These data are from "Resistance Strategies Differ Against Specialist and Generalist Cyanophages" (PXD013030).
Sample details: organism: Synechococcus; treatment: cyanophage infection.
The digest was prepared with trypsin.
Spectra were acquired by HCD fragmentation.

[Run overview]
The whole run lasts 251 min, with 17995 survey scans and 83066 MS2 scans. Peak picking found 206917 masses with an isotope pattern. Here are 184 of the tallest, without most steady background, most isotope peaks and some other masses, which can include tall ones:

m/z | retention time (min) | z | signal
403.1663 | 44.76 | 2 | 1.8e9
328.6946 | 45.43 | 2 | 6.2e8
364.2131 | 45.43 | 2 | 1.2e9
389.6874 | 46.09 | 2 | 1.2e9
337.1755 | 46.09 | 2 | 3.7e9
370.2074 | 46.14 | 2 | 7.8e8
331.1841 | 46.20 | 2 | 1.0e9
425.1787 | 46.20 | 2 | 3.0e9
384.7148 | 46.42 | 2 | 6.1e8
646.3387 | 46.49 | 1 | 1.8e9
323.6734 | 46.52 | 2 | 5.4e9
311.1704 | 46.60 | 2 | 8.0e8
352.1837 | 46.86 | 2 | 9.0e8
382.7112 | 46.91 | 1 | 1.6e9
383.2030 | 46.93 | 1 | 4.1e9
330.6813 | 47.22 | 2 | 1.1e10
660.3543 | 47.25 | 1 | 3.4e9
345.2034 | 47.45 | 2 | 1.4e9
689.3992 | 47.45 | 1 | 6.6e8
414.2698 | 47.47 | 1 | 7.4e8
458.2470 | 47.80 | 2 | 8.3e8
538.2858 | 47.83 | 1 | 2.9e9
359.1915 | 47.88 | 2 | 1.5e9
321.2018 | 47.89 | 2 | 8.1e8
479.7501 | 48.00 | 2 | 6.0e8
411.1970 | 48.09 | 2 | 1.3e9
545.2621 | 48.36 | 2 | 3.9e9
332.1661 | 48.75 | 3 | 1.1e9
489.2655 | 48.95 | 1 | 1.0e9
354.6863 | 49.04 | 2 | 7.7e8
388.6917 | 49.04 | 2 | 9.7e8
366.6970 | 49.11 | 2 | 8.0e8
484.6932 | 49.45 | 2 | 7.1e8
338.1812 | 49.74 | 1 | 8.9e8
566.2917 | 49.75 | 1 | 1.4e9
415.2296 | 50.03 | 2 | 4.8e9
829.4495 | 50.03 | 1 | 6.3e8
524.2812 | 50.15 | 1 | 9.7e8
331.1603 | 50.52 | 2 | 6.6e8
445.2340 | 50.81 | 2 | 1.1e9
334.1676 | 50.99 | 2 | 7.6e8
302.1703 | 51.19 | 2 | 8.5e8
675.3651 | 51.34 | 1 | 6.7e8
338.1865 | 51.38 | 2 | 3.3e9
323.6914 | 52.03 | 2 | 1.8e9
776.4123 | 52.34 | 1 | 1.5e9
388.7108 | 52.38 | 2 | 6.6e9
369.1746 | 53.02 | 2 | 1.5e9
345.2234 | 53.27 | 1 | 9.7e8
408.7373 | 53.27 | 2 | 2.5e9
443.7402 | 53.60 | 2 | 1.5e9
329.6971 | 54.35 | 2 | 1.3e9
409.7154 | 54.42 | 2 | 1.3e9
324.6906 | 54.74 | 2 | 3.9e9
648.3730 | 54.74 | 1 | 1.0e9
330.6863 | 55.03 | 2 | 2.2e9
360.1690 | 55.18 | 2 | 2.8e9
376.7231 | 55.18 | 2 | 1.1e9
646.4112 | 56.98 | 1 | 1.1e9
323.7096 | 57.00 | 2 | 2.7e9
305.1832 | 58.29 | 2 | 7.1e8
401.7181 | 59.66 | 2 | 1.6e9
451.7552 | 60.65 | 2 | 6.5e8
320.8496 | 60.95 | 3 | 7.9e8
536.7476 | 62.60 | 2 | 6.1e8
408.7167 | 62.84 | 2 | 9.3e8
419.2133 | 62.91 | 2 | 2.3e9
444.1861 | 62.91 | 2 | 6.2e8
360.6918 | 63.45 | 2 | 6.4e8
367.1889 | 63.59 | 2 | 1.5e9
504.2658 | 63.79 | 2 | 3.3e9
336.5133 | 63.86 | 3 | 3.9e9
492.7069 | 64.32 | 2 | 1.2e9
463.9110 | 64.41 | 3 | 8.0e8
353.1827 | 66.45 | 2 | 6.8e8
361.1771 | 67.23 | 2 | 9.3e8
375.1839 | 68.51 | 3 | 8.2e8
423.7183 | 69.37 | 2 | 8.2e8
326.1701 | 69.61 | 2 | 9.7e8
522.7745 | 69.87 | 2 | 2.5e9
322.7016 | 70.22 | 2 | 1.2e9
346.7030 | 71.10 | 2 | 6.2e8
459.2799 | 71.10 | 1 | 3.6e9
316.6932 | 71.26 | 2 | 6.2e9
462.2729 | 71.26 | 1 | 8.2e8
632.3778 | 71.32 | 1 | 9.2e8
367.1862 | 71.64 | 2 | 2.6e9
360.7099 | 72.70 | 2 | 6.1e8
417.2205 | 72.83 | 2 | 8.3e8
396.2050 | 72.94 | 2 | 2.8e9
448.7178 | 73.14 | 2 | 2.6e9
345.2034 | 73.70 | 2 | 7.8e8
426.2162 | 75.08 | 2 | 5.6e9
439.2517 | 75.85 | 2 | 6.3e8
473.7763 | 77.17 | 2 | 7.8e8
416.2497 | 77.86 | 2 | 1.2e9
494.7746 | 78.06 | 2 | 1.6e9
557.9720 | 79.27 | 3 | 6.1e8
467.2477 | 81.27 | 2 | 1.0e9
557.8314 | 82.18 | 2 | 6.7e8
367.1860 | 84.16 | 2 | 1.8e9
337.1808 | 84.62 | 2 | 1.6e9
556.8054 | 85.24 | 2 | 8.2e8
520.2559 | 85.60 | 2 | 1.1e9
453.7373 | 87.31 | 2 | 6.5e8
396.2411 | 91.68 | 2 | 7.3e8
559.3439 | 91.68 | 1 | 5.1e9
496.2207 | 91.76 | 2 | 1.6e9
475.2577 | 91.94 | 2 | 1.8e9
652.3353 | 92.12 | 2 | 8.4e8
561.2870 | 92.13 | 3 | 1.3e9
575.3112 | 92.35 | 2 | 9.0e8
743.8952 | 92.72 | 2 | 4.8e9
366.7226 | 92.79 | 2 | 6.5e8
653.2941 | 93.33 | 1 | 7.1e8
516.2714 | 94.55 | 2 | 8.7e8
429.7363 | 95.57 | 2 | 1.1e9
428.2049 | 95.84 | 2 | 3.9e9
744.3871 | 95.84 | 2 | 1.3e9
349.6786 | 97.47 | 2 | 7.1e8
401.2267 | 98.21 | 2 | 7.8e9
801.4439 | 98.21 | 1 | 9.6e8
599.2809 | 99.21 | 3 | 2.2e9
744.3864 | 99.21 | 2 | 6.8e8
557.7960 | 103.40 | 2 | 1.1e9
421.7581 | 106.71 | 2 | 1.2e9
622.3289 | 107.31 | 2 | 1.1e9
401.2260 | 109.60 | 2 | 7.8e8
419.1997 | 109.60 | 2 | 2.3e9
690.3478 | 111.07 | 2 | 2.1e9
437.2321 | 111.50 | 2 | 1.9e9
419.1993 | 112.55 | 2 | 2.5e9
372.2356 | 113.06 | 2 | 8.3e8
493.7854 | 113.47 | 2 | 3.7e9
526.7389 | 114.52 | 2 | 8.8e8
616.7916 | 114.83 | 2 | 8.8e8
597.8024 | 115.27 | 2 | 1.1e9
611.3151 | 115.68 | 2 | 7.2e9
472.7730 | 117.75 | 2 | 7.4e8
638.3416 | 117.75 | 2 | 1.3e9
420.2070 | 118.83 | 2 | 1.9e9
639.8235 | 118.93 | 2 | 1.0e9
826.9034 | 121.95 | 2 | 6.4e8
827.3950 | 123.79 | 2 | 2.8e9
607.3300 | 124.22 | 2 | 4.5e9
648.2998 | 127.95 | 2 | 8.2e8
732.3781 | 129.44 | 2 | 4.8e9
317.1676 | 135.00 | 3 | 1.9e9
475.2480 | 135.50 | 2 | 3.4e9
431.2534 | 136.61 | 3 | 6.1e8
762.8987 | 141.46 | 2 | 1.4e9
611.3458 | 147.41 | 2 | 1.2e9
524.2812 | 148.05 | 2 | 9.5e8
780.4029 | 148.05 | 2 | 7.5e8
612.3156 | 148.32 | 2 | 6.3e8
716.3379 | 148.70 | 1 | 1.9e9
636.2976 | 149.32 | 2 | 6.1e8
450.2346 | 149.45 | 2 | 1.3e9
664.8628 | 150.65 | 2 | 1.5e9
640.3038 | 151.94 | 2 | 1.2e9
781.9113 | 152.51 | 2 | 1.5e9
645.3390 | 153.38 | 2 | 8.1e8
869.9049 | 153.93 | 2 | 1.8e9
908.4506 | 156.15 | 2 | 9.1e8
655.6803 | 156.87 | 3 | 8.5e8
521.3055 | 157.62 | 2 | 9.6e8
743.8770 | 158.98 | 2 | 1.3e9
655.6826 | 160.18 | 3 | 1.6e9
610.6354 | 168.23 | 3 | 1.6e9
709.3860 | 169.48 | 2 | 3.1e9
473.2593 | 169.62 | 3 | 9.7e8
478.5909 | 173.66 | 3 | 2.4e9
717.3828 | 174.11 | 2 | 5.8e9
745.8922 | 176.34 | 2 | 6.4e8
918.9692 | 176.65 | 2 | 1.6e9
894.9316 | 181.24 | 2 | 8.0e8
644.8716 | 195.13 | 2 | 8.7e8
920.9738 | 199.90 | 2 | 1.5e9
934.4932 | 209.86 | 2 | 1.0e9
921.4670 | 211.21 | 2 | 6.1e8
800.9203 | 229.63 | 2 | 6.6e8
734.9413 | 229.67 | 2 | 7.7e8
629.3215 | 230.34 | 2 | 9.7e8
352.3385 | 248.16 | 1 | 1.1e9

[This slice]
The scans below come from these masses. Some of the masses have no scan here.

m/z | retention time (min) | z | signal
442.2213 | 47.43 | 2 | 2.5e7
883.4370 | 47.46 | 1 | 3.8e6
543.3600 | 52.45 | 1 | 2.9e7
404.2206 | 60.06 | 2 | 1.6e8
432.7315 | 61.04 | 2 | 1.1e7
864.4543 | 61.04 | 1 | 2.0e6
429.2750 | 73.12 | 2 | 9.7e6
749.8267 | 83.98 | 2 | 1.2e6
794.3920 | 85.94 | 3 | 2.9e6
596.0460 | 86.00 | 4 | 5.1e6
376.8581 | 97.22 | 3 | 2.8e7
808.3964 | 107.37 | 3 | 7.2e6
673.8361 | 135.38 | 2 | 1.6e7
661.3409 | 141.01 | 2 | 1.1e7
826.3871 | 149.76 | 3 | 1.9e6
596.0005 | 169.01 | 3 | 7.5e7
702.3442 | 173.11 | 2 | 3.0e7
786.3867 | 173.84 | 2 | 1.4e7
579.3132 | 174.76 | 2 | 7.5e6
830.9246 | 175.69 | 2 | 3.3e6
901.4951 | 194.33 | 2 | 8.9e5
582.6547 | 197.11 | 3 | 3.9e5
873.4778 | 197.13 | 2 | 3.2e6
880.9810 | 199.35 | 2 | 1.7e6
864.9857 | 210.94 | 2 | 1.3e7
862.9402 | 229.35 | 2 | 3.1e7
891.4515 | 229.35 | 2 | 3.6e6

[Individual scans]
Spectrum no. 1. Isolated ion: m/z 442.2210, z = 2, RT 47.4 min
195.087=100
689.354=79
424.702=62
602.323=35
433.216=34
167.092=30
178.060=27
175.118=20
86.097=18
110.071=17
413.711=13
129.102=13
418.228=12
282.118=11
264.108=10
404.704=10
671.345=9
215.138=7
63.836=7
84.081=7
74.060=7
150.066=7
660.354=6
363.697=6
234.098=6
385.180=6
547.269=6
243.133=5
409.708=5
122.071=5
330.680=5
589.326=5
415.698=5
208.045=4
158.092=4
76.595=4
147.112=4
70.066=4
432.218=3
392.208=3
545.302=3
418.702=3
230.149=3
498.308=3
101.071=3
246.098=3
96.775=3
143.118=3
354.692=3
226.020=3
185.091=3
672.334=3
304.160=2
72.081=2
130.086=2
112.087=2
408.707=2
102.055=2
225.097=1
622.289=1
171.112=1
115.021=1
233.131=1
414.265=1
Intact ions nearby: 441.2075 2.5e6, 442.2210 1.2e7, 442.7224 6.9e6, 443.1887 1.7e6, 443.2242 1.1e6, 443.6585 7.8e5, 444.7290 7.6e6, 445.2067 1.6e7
Best hit: GHSGLQER, probability 99%
Labelled peaks: 195.087 [b2], 689.354 [y6], 602.323 [y5], 433.216 [precursor-H2O^2], 167.092 [a2], 175.118 [y1], 86.097 [imm L/I], 110.071 [imm H], 413.711 [y7^2], 282.118 [b3], 264.108 [b3-H2O], 404.704 [y7-H2O^2], 671.345 [y6-H2O], 158.092 [y1-NH3], 432.218 [y3], 545.302 [y4], 101.071 [imm Q], 143.118 [int(GL-CO)], 672.334 [y6-NH3], 304.160 [y2], 112.087 [imm R-NH3], 102.055 [imm E], 225.097 [int(HS)], 171.112 [int(GL)]

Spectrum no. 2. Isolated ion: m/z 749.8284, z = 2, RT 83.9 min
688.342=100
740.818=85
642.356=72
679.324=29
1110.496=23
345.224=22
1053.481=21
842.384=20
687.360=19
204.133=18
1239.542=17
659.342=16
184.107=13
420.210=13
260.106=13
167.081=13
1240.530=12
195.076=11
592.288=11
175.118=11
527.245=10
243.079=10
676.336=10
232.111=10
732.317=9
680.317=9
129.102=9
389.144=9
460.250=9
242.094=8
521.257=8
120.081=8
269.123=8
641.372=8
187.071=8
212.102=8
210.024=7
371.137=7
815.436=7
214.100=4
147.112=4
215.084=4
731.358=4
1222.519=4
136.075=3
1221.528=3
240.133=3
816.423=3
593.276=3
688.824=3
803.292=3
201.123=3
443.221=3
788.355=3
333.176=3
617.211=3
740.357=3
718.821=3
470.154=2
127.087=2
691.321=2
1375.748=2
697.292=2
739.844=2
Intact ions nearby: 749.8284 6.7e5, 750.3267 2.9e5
Best hit: QMEGPNYSATSEGK, probability 99%
Labelled peaks: 740.818 [precursor-H2O^2], 679.324 [y7], 1110.496 [y11], 1053.481 [y10], 842.384 [y8], 204.133 [y2], 1239.542 [y12], 184.107 [int(PN-CO)], 420.210 [y4], 260.106 [b2], 592.288 [y6], 527.245 [y10^2], 243.079 [b2-NH3], 232.111 [a2], 129.102 [y1-H2O], 389.144 [b3], 242.094 [b2-H2O], 521.257 [y5], 269.123 [int(GPN)], 187.071 [int(EG)], 212.102 [int(PN)], 371.137 [b3-H2O], 147.112 [y1], 1222.519 [y12-NH3], 136.075 [imm Y], 1221.528 [y12-H2O], 803.292 [b7-NH3], 333.176 [y3]

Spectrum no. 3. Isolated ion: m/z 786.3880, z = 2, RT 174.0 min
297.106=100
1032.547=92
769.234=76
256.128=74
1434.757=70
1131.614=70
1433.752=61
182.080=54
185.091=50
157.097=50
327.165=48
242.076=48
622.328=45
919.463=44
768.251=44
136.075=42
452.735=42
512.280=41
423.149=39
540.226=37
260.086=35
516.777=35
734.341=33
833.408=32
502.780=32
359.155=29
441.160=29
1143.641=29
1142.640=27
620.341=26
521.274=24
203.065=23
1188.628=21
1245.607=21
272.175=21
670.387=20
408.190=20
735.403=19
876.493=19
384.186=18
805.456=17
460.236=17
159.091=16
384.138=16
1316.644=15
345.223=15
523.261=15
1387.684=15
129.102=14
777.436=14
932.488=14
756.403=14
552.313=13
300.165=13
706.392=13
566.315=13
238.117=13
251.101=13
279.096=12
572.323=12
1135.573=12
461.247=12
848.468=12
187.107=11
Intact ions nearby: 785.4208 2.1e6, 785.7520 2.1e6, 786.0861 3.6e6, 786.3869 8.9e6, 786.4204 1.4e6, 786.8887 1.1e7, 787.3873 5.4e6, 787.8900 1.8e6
Best hit: SPAAGKPFYLVGSDY, probability 99%
Labelled peaks: 297.106 [y2], 1032.547 [b10], 256.128 [b3], 1131.614 [b11], 182.080 [y1], 185.091 [b2], 157.097 [a2], 327.165 [b4], 242.076 [int(GSD-H2O)], 919.463 [b9], 136.075 [imm Y], 512.280 [b6], 423.149 [y4-H2O], 540.226 [y5], 260.086 [int(GSD)], 516.777 [b10^2], 359.155 [int(VGSD)], 441.160 [y4], 620.341 [int(PFYLV)], 521.274 [int(PFYL)], 203.065 [int(SD)], 1188.628 [b12], 1245.607 [y11], 408.190 [int(PFY)], 384.186 [b5], 460.236 [b9^2], 384.138 [y3], 1316.644 [y12], 1387.684 [y13], 756.403 [b8], 566.315 [b11^2], 238.117 [b3-H2O], 279.096 [y2-H2O]

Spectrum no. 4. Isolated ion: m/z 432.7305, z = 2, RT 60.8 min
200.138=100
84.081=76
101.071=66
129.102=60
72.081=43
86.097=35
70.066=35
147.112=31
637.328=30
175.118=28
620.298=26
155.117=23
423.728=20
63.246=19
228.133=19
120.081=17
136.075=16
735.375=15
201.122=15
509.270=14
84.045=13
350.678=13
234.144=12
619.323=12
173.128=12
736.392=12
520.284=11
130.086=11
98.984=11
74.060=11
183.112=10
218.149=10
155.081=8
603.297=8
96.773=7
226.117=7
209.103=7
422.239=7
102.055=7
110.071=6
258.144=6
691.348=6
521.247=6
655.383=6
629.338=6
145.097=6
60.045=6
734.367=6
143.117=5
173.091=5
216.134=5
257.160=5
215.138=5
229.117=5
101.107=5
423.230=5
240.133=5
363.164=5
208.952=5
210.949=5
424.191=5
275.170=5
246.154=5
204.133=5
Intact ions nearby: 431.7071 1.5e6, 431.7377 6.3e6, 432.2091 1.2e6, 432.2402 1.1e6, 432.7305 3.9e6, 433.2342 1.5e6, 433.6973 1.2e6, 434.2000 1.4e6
Best hit: [Carbamidomethyl]-AVQSFQK, probability 85%
Labelled peaks: 200.138 [a2], 84.081 [imm K-NH3], 101.071 [a1], 129.102 [y1-H2O], 72.081 [imm V], 147.112 [y1], 637.328 [y5], 620.298 [y5-NH3], 423.728 [precursor-H2O^2], 228.133 [b2], 120.081 [imm F], 509.270 [y4], 84.045 [imm Q-NH3], 619.323 [y5-H2O], 736.392 [y6], 130.086 [y1-NH3], 422.239 [y3], 258.144 [y2-NH3], 60.045 [imm S], 257.160 [y2-H2O], 101.107 [imm K], 363.164 [int(QSF)], 275.170 [y2]

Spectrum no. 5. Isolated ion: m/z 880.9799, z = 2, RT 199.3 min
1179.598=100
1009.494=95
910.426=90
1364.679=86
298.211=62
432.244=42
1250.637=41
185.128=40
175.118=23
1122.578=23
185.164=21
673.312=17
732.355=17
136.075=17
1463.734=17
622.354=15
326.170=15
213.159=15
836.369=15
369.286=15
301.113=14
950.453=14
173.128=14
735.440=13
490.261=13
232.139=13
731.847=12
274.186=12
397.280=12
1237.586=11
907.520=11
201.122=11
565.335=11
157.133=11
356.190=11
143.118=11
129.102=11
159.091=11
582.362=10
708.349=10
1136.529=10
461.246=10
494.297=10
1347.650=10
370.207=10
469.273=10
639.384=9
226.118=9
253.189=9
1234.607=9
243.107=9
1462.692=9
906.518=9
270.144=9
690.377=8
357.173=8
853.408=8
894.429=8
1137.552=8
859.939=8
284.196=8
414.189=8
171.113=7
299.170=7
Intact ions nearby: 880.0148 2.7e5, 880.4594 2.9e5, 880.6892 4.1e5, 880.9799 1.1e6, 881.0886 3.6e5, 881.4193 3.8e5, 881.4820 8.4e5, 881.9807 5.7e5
Best hit: IALVNAGIVGM[Dioxidation]TVSEVR, probability 90%
Labelled peaks: 1179.598 [y11], 1009.494 [y9], 910.426 [y8], 1364.679 [y13], 298.211 [b3], 1250.637 [y12], 185.128 [b2], 175.118 [y1], 1122.578 [y10], 185.164 [int(LV-CO)], 1463.734 [y14], 622.354 [b7-NH3], 213.159 [int(LV)], 369.286 [a4], 173.128 [int(TV-CO)], 735.440 [b8-NH3], 490.261 [y4], 274.186 [y2], 397.280 [b4], 201.122 [int(TV)], 565.335 [b6-NH3], 157.133 [a2], 356.190 [int(NAGI)], 143.118 [int(GI-CO)], 582.362 [b6], 494.297 [b5-NH3], 1347.650 [y13-NH3], 639.384 [b7], 243.107 [int(NAG)], 690.377 [y6], 853.408 [y7], 284.196 [int(ALV)], 171.113 [int(GI)]

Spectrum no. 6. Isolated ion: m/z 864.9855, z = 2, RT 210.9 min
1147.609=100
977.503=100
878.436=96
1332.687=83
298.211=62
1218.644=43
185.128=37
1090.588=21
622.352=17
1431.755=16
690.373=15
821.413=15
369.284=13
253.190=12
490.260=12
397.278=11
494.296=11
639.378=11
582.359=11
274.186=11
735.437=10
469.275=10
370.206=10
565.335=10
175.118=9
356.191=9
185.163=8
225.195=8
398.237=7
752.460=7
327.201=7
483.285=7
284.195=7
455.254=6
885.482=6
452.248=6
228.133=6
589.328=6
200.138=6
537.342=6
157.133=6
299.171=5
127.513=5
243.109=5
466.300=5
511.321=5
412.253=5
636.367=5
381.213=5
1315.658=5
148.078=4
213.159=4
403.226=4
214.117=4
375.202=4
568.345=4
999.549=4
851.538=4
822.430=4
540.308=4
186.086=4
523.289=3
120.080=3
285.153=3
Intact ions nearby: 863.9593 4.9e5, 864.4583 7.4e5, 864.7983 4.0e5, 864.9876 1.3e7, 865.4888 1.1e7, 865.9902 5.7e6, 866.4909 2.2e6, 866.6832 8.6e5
Compared with scan 5, the neutral mass is about 31.99 Da lighter. Recurring here: scan 5's b3, b4, b6, b7, y1, y2, y4 and y6. Shifted by that mass: scan 5's y7 to 821.413, y8 to 878.436, y9 to 977.503, y10 to 1090.588, y11 to 1147.609.
Best hit: IALVNAGIVGMTVSEVR, probability 99%
Labelled peaks: 1147.609 [y11], 977.503 [y9], 878.436 [y8], 1332.687 [y13], 298.211 [b3], 1218.644 [y12], 185.128 [b2], 1090.588 [y10], 622.352 [b7-NH3], 1431.755 [y14], 690.373 [y6], 821.413 [y7], 369.284 [a4], 490.260 [y4], 397.278 [b4], 494.296 [b5-NH3], 639.378 [b7], 582.359 [b6], 274.186 [y2], 735.437 [b8-NH3], 565.335 [b6-NH3], 175.118 [y1], 356.191 [int(NAGI)], 185.163 [int(LV-CO)], 398.237 [int(ALVN)], 752.460 [b8], 327.201 [int(LVN)], 284.195 [int(ALV)], 589.328 [y5], 157.133 [a2], 243.109 [int(NAG)], 511.321 [b5], 1315.658 [y13-NH3], 213.159 [int(LV)], 403.226 [y3], 214.117 [int(VN)], 851.538 [b9], 186.086 [int(NA)], 285.153 [int(VNA)]

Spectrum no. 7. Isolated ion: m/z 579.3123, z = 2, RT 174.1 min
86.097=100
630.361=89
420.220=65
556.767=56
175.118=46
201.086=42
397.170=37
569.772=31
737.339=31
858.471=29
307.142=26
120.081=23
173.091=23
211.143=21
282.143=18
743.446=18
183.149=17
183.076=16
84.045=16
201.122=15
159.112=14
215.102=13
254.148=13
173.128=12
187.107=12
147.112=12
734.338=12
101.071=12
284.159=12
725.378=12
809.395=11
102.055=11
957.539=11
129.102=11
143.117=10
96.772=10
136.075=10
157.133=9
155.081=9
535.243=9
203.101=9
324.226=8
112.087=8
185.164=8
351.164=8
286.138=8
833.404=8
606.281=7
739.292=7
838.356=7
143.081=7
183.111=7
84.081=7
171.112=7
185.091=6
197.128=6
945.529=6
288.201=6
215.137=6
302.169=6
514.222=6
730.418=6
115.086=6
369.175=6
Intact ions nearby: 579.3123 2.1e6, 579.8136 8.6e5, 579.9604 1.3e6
Best hit: EAVDLPLLC[Carbamidomethyl]K, probability 99%
Labelled peaks: 86.097 [imm L/I], 630.361 [y5], 201.086 [b2], 397.170 [b4-H2O], 858.471 [y7], 307.142 [y2], 173.091 [a2], 211.143 [int(LP)], 282.143 [b3-H2O], 743.446 [y6], 183.149 [int(LP-CO)], 183.076 [b2-H2O], 84.045 [imm E-H2O], 215.102 [int(VD)], 187.107 [int(VD-CO)], 147.112 [y1], 102.055 [a1], 957.539 [y8], 129.102 [y1-H2O], 143.117 [int(AV-CO)], 324.226 [int(LPL)], 286.138 [int(AVD)], 84.081 [imm K-NH3], 171.112 [int(AV)]

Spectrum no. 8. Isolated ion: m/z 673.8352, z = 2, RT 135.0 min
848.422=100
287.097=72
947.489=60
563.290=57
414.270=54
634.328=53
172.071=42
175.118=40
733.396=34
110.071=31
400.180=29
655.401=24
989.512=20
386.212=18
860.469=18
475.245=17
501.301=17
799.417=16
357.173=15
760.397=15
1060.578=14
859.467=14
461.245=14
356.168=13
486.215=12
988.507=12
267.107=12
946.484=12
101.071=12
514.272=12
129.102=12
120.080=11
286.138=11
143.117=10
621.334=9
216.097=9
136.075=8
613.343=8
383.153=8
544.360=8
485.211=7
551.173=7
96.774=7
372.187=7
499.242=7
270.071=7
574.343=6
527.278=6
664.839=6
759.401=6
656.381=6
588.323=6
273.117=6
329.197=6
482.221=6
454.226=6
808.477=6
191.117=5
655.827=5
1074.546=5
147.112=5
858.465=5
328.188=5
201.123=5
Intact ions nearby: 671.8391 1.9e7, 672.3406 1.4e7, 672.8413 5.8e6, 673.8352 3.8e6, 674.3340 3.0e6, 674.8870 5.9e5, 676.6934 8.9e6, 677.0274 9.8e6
Best hit: NGDLVDVAPGYAR, probability 99%
Labelled peaks: 848.422 [y8], 287.097 [b3], 947.489 [y9], 563.290 [y5], 634.328 [y6], 172.071 [b2], 175.118 [y1], 733.396 [y7], 400.180 [b4], 1060.578 [y10], 286.138 [int(GDL)], 136.075 [imm Y], 383.153 [b4-NH3], 372.187 [a4], 270.071 [b3-NH3], 482.221 [b5-NH3], 328.188 [int(DLV)]

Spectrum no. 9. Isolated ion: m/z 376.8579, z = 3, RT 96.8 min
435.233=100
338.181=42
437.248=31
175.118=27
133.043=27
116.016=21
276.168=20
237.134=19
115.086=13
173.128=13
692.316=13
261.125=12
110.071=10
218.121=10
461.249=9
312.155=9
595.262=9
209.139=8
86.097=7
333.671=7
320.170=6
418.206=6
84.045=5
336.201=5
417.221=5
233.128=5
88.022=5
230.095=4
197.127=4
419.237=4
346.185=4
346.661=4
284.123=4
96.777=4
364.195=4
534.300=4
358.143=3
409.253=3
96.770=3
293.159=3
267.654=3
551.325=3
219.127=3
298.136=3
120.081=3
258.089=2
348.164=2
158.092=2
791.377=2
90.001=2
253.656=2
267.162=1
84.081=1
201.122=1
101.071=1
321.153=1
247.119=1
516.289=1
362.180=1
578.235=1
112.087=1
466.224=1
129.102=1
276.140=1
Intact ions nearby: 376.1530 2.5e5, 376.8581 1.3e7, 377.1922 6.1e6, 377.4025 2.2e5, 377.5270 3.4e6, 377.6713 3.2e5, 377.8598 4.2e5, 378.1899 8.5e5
Best hit: LEPPPFDADK, probability 30%
Labelled peaks: 692.316 [y6], 595.262 [y5], 86.097 [imm L/I], 84.045 [imm E-H2O], 346.661 [y6^2], 534.300 [b5], 298.136 [y5^2], 120.081 [imm F], 84.081 [imm K-NH3], 516.289 [b5-H2O], 578.235 [y5-NH3], 129.102 [y1-H2O]

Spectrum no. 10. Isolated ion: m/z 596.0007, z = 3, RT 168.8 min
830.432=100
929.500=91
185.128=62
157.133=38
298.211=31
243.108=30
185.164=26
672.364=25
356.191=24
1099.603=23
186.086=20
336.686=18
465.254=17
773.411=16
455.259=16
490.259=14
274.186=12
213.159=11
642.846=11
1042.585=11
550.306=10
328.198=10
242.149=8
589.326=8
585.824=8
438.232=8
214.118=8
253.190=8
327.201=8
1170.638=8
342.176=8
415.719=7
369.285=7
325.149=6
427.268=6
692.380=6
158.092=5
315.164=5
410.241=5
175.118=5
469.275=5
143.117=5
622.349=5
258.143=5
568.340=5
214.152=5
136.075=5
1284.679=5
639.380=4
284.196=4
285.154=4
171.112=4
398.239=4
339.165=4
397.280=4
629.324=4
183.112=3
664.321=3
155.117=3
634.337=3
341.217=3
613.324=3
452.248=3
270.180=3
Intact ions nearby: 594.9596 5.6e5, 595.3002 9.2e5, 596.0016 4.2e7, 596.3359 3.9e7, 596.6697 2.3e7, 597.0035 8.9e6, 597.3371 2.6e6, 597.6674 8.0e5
Best hit: no peptide assigned

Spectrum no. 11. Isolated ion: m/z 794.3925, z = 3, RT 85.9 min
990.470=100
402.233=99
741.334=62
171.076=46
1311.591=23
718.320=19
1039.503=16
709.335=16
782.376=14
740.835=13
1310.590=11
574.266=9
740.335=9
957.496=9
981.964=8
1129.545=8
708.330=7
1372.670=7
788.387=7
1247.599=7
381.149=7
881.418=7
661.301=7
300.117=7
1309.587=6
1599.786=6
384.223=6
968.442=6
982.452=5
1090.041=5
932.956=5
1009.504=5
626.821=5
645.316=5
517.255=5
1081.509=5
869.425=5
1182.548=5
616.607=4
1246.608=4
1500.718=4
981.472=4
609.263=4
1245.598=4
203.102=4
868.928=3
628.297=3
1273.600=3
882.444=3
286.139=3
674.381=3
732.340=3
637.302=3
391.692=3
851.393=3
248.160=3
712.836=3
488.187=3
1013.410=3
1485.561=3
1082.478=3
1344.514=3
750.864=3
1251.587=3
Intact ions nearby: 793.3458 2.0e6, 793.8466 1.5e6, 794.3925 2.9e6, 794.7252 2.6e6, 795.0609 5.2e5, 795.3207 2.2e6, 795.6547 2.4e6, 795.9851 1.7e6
Best hit: TTTLTRPADGDGSVQVHQDPGTK, probability 99%
Labelled peaks: 990.470 [b19^2], 402.233 [y4], 1039.503 [y20^2], 782.376 [y7], 957.496 [b9], 981.964 [b19-NH3^2], 1129.545 [b11], 1372.670 [b14], 788.387 [precursor-H2O^3], 381.149 [int(HQD)], 1599.786 [b16], 384.223 [y4-H2O], 1090.041 [y21^2], 932.956 [b18^2], 1009.504 [y9], 626.821 [y12^2], 645.316 [y6], 517.255 [y5], 869.425 [b17^2 M+1], 1246.608 [a13 M+1], 1500.718 [b15], 981.472 [b19-H2O^2], 1245.598 [a13], 203.102 [b2], 868.928 [b17^2], 628.297 [y6-NH3], 1273.600 [b13], 286.139 [b3-H2O], 674.381 [b6], 637.302 [b13^2], 391.692 [y7^2], 248.160 [y2], 712.836 [y14^2], 750.864 [b15^2]

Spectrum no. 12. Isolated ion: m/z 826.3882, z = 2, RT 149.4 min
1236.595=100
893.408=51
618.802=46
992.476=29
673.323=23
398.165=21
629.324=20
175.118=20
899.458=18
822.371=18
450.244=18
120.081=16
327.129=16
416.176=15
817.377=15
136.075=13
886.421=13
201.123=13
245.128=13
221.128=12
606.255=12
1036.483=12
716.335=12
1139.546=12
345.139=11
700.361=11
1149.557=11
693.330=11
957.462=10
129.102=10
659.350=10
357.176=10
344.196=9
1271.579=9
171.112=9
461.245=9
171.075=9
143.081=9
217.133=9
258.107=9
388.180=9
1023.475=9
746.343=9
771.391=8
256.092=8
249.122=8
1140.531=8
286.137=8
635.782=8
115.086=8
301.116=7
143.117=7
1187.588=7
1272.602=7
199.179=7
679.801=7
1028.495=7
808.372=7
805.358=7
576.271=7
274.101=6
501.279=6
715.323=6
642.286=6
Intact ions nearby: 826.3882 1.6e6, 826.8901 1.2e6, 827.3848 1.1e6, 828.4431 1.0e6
Best hit: none found

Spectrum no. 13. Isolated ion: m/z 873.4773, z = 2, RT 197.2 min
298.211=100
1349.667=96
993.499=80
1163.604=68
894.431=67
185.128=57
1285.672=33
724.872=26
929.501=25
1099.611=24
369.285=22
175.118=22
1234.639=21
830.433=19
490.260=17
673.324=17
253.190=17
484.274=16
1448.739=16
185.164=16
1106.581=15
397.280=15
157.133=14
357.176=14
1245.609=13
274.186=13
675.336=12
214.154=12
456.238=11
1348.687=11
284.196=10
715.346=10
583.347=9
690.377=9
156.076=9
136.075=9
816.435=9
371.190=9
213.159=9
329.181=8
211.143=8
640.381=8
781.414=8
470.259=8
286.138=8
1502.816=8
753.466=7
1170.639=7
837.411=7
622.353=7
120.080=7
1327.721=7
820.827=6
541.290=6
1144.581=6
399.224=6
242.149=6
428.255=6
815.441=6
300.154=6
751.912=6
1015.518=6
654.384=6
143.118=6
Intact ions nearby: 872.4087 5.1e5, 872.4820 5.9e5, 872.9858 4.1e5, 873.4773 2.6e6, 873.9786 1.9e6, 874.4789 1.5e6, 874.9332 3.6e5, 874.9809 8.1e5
Relative to scan 6, this peptide measures about 16.98 Da heavier. Shared peaks include scan 6's b2, b3, b4, y1, y2, y4 and y6. Moved by the same mass: that scan's y13 to 1349.667, y14 to 1448.739.
Best hit: IALVN[Deamidated]AGIVGM[Oxidation]TVSEVR, probability 99%
Labelled peaks: 298.211 [b3], 1349.667 [y13], 993.499 [y9], 1163.604 [y11], 894.431 [y8], 185.128 [b2], 1285.672 [y13-CH4SO], 724.872 [y14^2], 929.501 [y9-CH4SO], 1099.611 [y11-CH4SO], 369.285 [a4], 175.118 [y1], 1234.639 [y12], 830.433 [y8-CH4SO], 490.260 [y4], 1448.739 [y14], 185.164 [int(LV-CO)], 1106.581 [y10], 397.280 [b4], 157.133 [a2], 357.176 [int(N[Deamidated]AGI)], 274.186 [y2], 675.336 [y13^2], 284.196 [int(ALV)], 583.347 [b6], 690.377 [y6], 213.159 [int(LV)], 781.414 [y15^2], 286.138 [int(VN[Deamidated]A)], 1170.639 [y12-CH4SO], 837.411 [y7], 622.353 [b7-H2O], 399.224 [int(ALVN[Deamidated])], 242.149 [int(AGI)]

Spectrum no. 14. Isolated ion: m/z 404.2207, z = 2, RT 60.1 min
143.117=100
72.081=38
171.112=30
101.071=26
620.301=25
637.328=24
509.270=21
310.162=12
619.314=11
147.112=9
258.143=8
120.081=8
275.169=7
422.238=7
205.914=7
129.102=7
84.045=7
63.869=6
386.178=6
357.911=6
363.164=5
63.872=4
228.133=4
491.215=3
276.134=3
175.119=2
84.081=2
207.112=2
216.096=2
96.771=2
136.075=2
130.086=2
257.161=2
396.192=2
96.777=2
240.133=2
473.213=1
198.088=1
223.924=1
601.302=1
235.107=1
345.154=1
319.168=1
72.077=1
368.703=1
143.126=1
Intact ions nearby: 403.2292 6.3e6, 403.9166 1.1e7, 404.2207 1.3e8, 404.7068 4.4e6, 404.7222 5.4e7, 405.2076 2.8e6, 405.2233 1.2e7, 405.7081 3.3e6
Against scan 4, this peptide measures about 57.02 Da lighter. Shared peaks include scan 4's y1, y2, y3, y4 and y5. Moved by the same mass: scan 4's b2 to 171.112.
Best hit: AVQSFQK, probability 99%
Labelled peaks: 143.117 [a2], 72.081 [imm V], 171.112 [b2], 101.071 [imm Q], 620.301 [y5-NH3], 637.328 [y5], 509.270 [y4], 310.162 [y5-H2O^2], 619.314 [y5-H2O], 147.112 [y1], 258.143 [y2-NH3], 120.081 [imm F], 275.169 [y2], 422.238 [y3], 129.102 [y1-H2O], 84.045 [imm Q-NH3], 363.164 [int(QSF)], 228.133 [int(VQ)], 276.134 [int(FQ)], 84.081 [imm K-NH3], 207.112 [int(SF-CO)], 216.096 [int(QS)], 130.086 [y1-NH3], 257.161 [y2-H2O], 198.088 [int(QS-H2O)], 235.107 [int(SF)], 345.154 [int(QSF-H2O)], 319.168 [y5^2], 368.703 [y6^2]

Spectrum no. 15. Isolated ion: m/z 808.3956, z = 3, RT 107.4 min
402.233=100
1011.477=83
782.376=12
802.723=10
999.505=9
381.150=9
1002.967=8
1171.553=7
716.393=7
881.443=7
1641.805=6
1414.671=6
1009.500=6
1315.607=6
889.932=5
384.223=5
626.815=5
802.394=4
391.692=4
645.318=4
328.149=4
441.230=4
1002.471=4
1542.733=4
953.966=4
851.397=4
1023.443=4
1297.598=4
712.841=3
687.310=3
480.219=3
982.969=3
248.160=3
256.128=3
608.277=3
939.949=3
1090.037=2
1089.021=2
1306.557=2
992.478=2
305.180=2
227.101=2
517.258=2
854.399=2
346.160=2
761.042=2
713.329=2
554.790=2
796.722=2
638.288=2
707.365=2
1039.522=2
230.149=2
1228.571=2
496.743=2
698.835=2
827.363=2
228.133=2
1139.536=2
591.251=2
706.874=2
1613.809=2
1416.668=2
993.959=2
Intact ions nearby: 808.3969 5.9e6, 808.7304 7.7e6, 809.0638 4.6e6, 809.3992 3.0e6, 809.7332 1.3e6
Against scan 11, the neutral mass is about 42.01 Da heavier. Recurring here: that scan's y6, y7, y7^2, y9, y12^2, y14^2, y20^2 and y21^2. Moved by the same mass: scan 11's b6 to 716.393, b9 to 999.505, b11 to 1171.553, b13 to 1315.607, b14 to 1414.671.
Best hit: [Acetyl]-TTTLTRPADGDGSVQVHQDPGTK, probability 99%
Labelled peaks: 402.233 [y4], 1011.477 [b19^2], 782.376 [y7], 802.723 [precursor-NH3^3], 999.505 [b9], 381.150 [int(HQD)], 1002.967 [b19-NH3^2], 1171.553 [b11], 716.393 [b6], 881.443 [y8], 1641.805 [b16], 1414.671 [b14], 1009.500 [y9], 1315.607 [b13], 889.932 [b17^2], 384.223 [y4-H2O], 626.815 [y12^2], 802.394 [precursor-H2O^3], 391.692 [y7^2], 645.318 [y6], 328.149 [b3-H2O], 441.230 [y8^2], 1002.471 [b19-H2O^2], 1542.733 [b15], 953.966 [b18^2], 1297.598 [b13-H2O], 712.841 [y14^2], 480.219 [int(VHQD)], 982.969 [y19^2], 248.160 [y2], 256.128 [int(PGT)], 1090.037 [y21^2], 992.478 [y9-NH3], 305.180 [y3], 227.101 [b2-H2O], 517.258 [y5], 854.399 [y17^2], 346.160 [b3], 554.790 [y10^2], 1039.522 [y20^2], 230.149 [y2-H2O], 1228.571 [b12], 496.743 [y9-NH3^2], 698.835 [b14-H2O^2], 228.133 [int(VQ)], 1613.809 [a16]

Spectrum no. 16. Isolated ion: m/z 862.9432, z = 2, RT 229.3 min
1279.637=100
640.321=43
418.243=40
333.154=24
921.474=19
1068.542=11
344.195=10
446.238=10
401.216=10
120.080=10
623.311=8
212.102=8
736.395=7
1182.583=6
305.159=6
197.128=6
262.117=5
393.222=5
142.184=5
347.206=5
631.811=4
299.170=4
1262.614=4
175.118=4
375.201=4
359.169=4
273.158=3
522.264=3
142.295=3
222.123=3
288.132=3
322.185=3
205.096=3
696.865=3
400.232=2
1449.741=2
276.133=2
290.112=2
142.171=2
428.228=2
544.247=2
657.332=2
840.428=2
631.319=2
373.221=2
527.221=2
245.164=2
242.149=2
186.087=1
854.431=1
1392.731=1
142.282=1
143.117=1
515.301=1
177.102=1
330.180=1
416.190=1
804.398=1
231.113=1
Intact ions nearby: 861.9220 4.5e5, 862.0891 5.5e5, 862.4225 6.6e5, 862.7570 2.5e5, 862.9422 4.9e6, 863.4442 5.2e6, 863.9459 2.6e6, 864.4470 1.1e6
Best hit: AGFGLPNFGQLTEAFR, probability 99%
Labelled peaks: 1279.637 [y11], 640.321 [y11^2], 418.243 [a5], 333.154 [b4], 921.474 [y8], 1068.542 [y9], 446.238 [b5], 120.080 [imm F], 623.311 [y5], 212.102 [int(PN)], 736.395 [y6], 1182.583 [y10], 305.159 [y2-NH3], 262.117 [int(NF)], 393.222 [y3], 631.811 [y11-NH3^2], 299.170 [int(GQL)], 1262.614 [y11-NH3], 175.118 [y1], 375.201 [int(GFGL)], 359.169 [int(PNF)], 522.264 [y4], 322.185 [y2], 205.096 [int(GF)], 696.865 [y12^2], 1449.741 [y13], 276.133 [b3], 428.228 [b5-H2O], 544.247 [int(PNFGQ)], 657.332 [b7], 631.319 [y11-H2O^2], 242.149 [int(QL)], 186.087 [int(GQ)], 854.431 [precursor-NH3^2], 1392.731 [y12], 177.102 [int(GF-CO)], 416.190 [int(PNFG)], 804.398 [b8]

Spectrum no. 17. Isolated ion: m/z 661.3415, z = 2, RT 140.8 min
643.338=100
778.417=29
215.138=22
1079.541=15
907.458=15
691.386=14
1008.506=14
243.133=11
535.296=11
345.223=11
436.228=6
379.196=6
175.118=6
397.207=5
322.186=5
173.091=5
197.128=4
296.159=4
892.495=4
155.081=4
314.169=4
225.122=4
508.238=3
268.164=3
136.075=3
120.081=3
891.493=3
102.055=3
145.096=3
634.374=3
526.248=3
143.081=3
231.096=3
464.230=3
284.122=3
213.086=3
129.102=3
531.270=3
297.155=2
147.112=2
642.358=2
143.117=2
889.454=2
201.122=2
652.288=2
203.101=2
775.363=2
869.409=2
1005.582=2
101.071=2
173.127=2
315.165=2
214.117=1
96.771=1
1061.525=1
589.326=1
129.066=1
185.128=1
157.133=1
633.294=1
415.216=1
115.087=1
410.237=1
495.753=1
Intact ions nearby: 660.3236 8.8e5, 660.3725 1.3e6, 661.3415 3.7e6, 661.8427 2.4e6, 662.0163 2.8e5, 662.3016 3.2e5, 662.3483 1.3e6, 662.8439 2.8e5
Best hit: ELATESGVVNFR, probability 99%
Labelled peaks: 778.417 [y7], 215.138 [a2], 1079.541 [y10], 907.458 [y8], 691.386 [y6], 1008.506 [y9], 243.133 [b2], 535.296 [y4], 436.228 [y3], 175.118 [y1], 397.207 [b4-H2O], 322.186 [y2], 173.091 [int(AT)], 296.159 [b3-H2O], 155.081 [int(AT-H2O)], 314.169 [b3], 225.122 [b2-H2O], 120.081 [imm F], 102.055 [a1], 145.096 [int(AT-CO)], 526.248 [b5-H2O], 231.096 [int(TE)], 213.086 [int(TE-H2O)], 531.270 [y10-H2O^2], 889.454 [y8-H2O], 203.101 [int(TE-CO)], 214.117 [int(VN)], 1061.525 [y10-H2O], 185.128 [int(LA)], 157.133 [int(LA-CO)], 415.216 [b4], 495.753 [y9-H2O^2]

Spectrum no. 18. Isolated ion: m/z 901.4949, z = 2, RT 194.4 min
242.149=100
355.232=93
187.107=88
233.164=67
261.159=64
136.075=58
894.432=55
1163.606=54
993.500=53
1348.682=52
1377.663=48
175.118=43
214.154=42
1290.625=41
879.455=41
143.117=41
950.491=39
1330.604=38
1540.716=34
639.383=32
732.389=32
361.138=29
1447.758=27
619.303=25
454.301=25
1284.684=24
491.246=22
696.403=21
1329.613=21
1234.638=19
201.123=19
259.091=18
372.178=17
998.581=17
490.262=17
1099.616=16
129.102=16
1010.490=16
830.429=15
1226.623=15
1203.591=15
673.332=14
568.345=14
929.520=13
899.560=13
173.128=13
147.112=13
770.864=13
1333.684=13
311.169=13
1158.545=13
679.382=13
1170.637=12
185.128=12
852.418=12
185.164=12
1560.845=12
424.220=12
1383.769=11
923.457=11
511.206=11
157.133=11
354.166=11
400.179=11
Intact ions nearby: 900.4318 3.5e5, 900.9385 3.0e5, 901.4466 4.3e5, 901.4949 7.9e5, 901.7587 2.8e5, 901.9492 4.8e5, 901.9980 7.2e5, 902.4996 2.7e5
Against scan 13, the neutral mass is about 56.04 Da heavier. The peaks in common include that scan's y1, y4, y8, y9, y11 and y12. Moved by the same mass: scan 13's b6 to 639.383.
Best hit: [Carbamidomethyl]-IALVNAGIVGM[Oxidation]TVSEVR, probability 70%
Labelled peaks: 242.149 [b2], 355.232 [b3], 894.432 [y8], 1163.606 [y11], 993.500 [y9], 1348.682 [y13], 175.118 [y1], 214.154 [a2], 143.117 [a1], 639.383 [b6], 1447.758 [y14], 454.301 [b4], 1284.684 [y13-CH4SO], 696.403 [b7], 1234.638 [y12], 490.262 [y4], 830.429 [y8-CH4SO], 568.345 [b5], 679.382 [b7-NH3], 1170.637 [y12-CH4SO], 1560.845 [y15]

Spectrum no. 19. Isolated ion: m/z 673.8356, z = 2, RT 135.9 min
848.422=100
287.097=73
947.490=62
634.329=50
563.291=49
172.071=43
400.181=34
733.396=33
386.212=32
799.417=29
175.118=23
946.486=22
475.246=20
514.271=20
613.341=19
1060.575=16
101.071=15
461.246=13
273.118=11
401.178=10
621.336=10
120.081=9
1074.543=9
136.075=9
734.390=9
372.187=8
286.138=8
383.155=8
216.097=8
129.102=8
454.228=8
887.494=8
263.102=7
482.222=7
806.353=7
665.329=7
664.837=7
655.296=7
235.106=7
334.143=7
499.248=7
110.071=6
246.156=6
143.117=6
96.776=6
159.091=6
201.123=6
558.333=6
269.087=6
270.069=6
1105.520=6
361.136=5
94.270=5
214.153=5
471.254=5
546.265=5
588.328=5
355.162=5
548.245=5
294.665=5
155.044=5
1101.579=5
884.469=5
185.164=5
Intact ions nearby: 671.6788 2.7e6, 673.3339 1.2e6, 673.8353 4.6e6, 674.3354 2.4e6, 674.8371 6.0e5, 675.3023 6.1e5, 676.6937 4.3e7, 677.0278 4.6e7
Same precursor as scan 8. Recurring here: that scan's b4, y1, y5, y6, y7, y8, y9 and y10.
Best hit: NGDLVDVAPGYAR, probability 99%
Labelled peaks: 848.422 [y8], 287.097 [b3], 947.490 [y9], 634.329 [y6], 563.291 [y5], 172.071 [b2], 400.181 [b4], 733.396 [y7], 175.118 [y1], 1060.575 [y10], 136.075 [imm Y], 372.187 [a4], 286.138 [int(GDL)], 383.155 [b4-NH3], 482.222 [b5-NH3], 665.329 [precursor-NH3^2], 664.837 [precursor-H2O^2], 235.106 [int(YA)], 499.248 [b5], 246.156 [y2], 269.087 [b3-H2O], 270.069 [b3-NH3], 471.254 [a5], 546.265 [y5-NH3], 155.044 [b2-NH3]

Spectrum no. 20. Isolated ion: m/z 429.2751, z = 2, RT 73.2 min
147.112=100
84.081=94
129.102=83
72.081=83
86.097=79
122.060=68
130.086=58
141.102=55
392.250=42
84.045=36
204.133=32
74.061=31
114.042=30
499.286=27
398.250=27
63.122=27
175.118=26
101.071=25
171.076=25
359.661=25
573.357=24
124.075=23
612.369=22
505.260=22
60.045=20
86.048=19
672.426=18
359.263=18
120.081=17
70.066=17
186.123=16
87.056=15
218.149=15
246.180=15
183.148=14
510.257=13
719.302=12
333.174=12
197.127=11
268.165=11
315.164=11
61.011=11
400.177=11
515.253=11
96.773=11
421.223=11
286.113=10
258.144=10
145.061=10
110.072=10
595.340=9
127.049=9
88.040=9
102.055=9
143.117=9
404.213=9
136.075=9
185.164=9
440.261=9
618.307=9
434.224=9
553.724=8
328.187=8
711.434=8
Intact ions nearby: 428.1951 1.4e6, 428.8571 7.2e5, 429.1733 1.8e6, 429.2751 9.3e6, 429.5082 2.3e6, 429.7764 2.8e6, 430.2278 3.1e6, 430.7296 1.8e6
Best hit: K[Carbamidomethyl]VVDLVK, probability 70% or [Carbamidomethyl]-KVVDLVK, probability 20%
The site of the modification is ambiguous.
Labelled peaks, taking the likeliest candidate: 147.112 [y1], 84.081 [imm K-NH3], 129.102 [y1-H2O], 72.081 [imm V], 86.097 [imm L/I], 130.086 [y1-NH3], 499.286 [b4], 573.357 [y5], 612.369 [b5], 672.426 [y6], 359.263 [y3], 246.180 [y2], 268.165 [b2-NH3], 595.340 [b5-NH3], 88.040 [imm D], 328.187 [int(VDL)], 711.434 [b6]

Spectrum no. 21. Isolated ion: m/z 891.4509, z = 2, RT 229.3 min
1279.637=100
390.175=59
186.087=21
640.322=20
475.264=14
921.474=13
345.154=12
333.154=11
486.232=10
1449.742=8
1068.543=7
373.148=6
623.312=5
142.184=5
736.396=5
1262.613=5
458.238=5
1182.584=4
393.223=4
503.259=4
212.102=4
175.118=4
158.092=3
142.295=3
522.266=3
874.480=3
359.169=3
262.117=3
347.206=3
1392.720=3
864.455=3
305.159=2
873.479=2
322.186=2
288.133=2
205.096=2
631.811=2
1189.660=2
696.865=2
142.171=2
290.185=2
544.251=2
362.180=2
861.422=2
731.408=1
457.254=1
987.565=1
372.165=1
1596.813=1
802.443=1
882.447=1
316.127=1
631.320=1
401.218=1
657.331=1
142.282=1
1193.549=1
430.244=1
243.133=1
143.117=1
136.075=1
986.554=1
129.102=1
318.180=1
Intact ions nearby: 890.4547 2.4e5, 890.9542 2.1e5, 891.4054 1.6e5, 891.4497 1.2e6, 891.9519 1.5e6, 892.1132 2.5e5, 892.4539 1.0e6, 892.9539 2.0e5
Against scan 16, the neutral mass is about 57.02 Da heavier. Recurring here: scan 16's y8, y9, y10, y11, y11^2, y12, y12^2 and y13. Shifted by that mass: scan 16's b3 to 333.154, b4 to 390.175, b5 to 503.259, b8 to 861.422.
Best hit: [Carbamidomethyl]-AGFGLPNFGQLTEAFR, probability 60%
Labelled peaks: 1279.637 [y11], 390.175 [b4], 186.087 [b2], 640.322 [y11^2], 475.264 [a5], 921.474 [y8], 333.154 [b3], 1449.742 [y13], 1068.543 [y9], 623.312 [y5], 736.396 [y6], 1262.613 [y11-NH3], 1182.584 [y10], 393.223 [y3], 503.259 [b5], 212.102 [int(PN)], 175.118 [y1], 158.092 [a2], 522.266 [y4], 359.169 [int(PNF)], 262.117 [int(NF)], 1392.720 [y12], 864.455 [y7], 305.159 [a3], 322.186 [y2], 205.096 [int(GF)], 631.811 [y11-NH3^2], 696.865 [y12^2], 544.251 [int(PNFGQ)], 362.180 [a4], 861.422 [b8], 372.165 [b4-H2O], 1596.813 [y14], 882.447 [precursor-H2O^2], 631.320 [y11-H2O^2], 657.331 [int(PNFGQL)], 318.180 [int(FGL)]

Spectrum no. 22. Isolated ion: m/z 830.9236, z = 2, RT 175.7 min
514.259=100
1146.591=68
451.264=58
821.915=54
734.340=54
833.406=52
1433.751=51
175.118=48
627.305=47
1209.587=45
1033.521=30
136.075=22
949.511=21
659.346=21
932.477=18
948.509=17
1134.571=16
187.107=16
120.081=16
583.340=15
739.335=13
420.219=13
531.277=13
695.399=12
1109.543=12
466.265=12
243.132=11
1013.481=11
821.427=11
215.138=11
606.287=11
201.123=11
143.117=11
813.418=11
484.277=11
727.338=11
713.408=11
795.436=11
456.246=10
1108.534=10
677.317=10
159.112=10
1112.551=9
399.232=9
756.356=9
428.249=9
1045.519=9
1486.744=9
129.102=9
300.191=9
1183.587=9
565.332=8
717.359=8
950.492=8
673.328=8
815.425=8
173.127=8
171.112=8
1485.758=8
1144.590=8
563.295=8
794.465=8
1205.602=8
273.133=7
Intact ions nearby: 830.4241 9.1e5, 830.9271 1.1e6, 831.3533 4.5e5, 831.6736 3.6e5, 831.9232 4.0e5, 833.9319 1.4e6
Best hit: RLEDLPAPAMDYLR selected as M+1, probability 55%
Labelled peaks: 514.259 [b4], 1146.591 [y10], 451.264 [y3], 821.915 [precursor-NH3^2], 175.118 [y1], 1209.587 [b11], 136.075 [imm Y], 821.427 [precursor-H2O^2], 795.436 [b7], 399.232 [b3]

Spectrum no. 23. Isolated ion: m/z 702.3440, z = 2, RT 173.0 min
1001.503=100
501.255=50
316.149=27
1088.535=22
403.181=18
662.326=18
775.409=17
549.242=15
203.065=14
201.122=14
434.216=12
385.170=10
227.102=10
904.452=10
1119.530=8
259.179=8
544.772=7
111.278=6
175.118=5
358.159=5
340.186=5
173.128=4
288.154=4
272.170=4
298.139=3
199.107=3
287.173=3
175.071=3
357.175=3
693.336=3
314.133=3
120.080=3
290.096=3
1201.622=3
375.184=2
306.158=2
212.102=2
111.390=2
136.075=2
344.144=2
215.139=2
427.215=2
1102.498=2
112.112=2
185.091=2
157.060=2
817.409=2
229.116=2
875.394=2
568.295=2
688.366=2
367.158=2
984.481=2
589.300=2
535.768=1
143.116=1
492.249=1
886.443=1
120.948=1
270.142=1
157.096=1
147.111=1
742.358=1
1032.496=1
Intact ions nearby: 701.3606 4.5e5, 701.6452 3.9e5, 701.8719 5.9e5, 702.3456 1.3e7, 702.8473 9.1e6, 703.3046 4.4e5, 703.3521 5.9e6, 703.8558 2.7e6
Best hit: SDLSPELLDQMR, probability 99%
Labelled peaks: 1001.503 [y8], 501.255 [y8^2], 316.149 [b3], 1088.535 [y9], 403.181 [b4], 662.326 [y5], 775.409 [y6], 549.242 [y4], 203.065 [b2], 201.122 [int(LS)], 434.216 [y3], 385.170 [b4-H2O], 227.102 [int(PE)], 904.452 [y7], 544.772 [y9^2], 175.118 [y1], 340.186 [int(PEL)], 173.128 [int(LS-CO)], 288.154 [a3], 298.139 [b3-H2O], 199.107 [int(PE-CO)], 175.071 [a2], 357.175 [int(LDQ)], 693.336 [precursor-H2O^2], 314.133 [int(SPE)], 1201.622 [y10], 375.184 [a4], 306.158 [y2], 427.215 [int(LSPE)], 185.091 [int(SP)], 229.116 [int(DL)], 568.295 [int(PELLD)], 984.481 [y8-NH3], 535.768 [y9-H2O^2], 492.249 [y8-H2O^2], 886.443 [y7-H2O], 157.096 [int(SP-CO)], 742.358 [b7]

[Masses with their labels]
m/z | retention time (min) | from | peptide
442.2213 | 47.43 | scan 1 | GHSGLQER
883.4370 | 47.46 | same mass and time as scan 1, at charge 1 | GHSGLQER
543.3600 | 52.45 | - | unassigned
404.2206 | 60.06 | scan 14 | AVQSFQK
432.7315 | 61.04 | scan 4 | [Carbamidomethyl]-AVQSFQK
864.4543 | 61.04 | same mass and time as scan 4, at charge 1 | [Carbamidomethyl]-AVQSFQK
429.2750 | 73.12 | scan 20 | K[Carbamidomethyl]VVDLVK (site uncertain)
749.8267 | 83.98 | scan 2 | QMEGPNYSATSEGK
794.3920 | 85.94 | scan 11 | TTTLTRPADGDGSVQVHQDPGTK
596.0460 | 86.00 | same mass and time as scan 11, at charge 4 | TTTLTRPADGDGSVQVHQDPGTK
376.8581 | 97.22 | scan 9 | LEPPPFDADK (only a guess)
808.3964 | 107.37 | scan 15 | [Acetyl]-TTTLTRPADGDGSVQVHQDPGTK
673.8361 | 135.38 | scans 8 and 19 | NGDLVDVAPGYAR
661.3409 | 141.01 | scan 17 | ELATESGVVNFR
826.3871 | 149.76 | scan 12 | unassigned
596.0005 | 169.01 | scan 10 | unassigned
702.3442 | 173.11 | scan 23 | SDLSPELLDQMR
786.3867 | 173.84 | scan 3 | SPAAGKPFYLVGSDY
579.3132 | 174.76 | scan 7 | EAVDLPLLC[Carbamidomethyl]K
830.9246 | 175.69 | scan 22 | RLEDLPAPAMDYLR selected as M+1 (uncertain)
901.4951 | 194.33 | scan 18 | [Carbamidomethyl]-IALVNAGIVGM[Oxidation]TVSEVR (uncertain)
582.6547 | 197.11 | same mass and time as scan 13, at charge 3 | IALVN[Deamidated]AGIVGM[Oxidation]TVSEVR
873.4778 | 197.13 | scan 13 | IALVN[Deamidated]AGIVGM[Oxidation]TVSEVR
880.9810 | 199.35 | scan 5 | IALVNAGIVGM[Dioxidation]TVSEVR
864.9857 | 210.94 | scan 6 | IALVNAGIVGMTVSEVR
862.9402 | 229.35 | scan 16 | AGFGLPNFGQLTEAFR
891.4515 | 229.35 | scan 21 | [Carbamidomethyl]-AGFGLPNFGQLTEAFR (uncertain)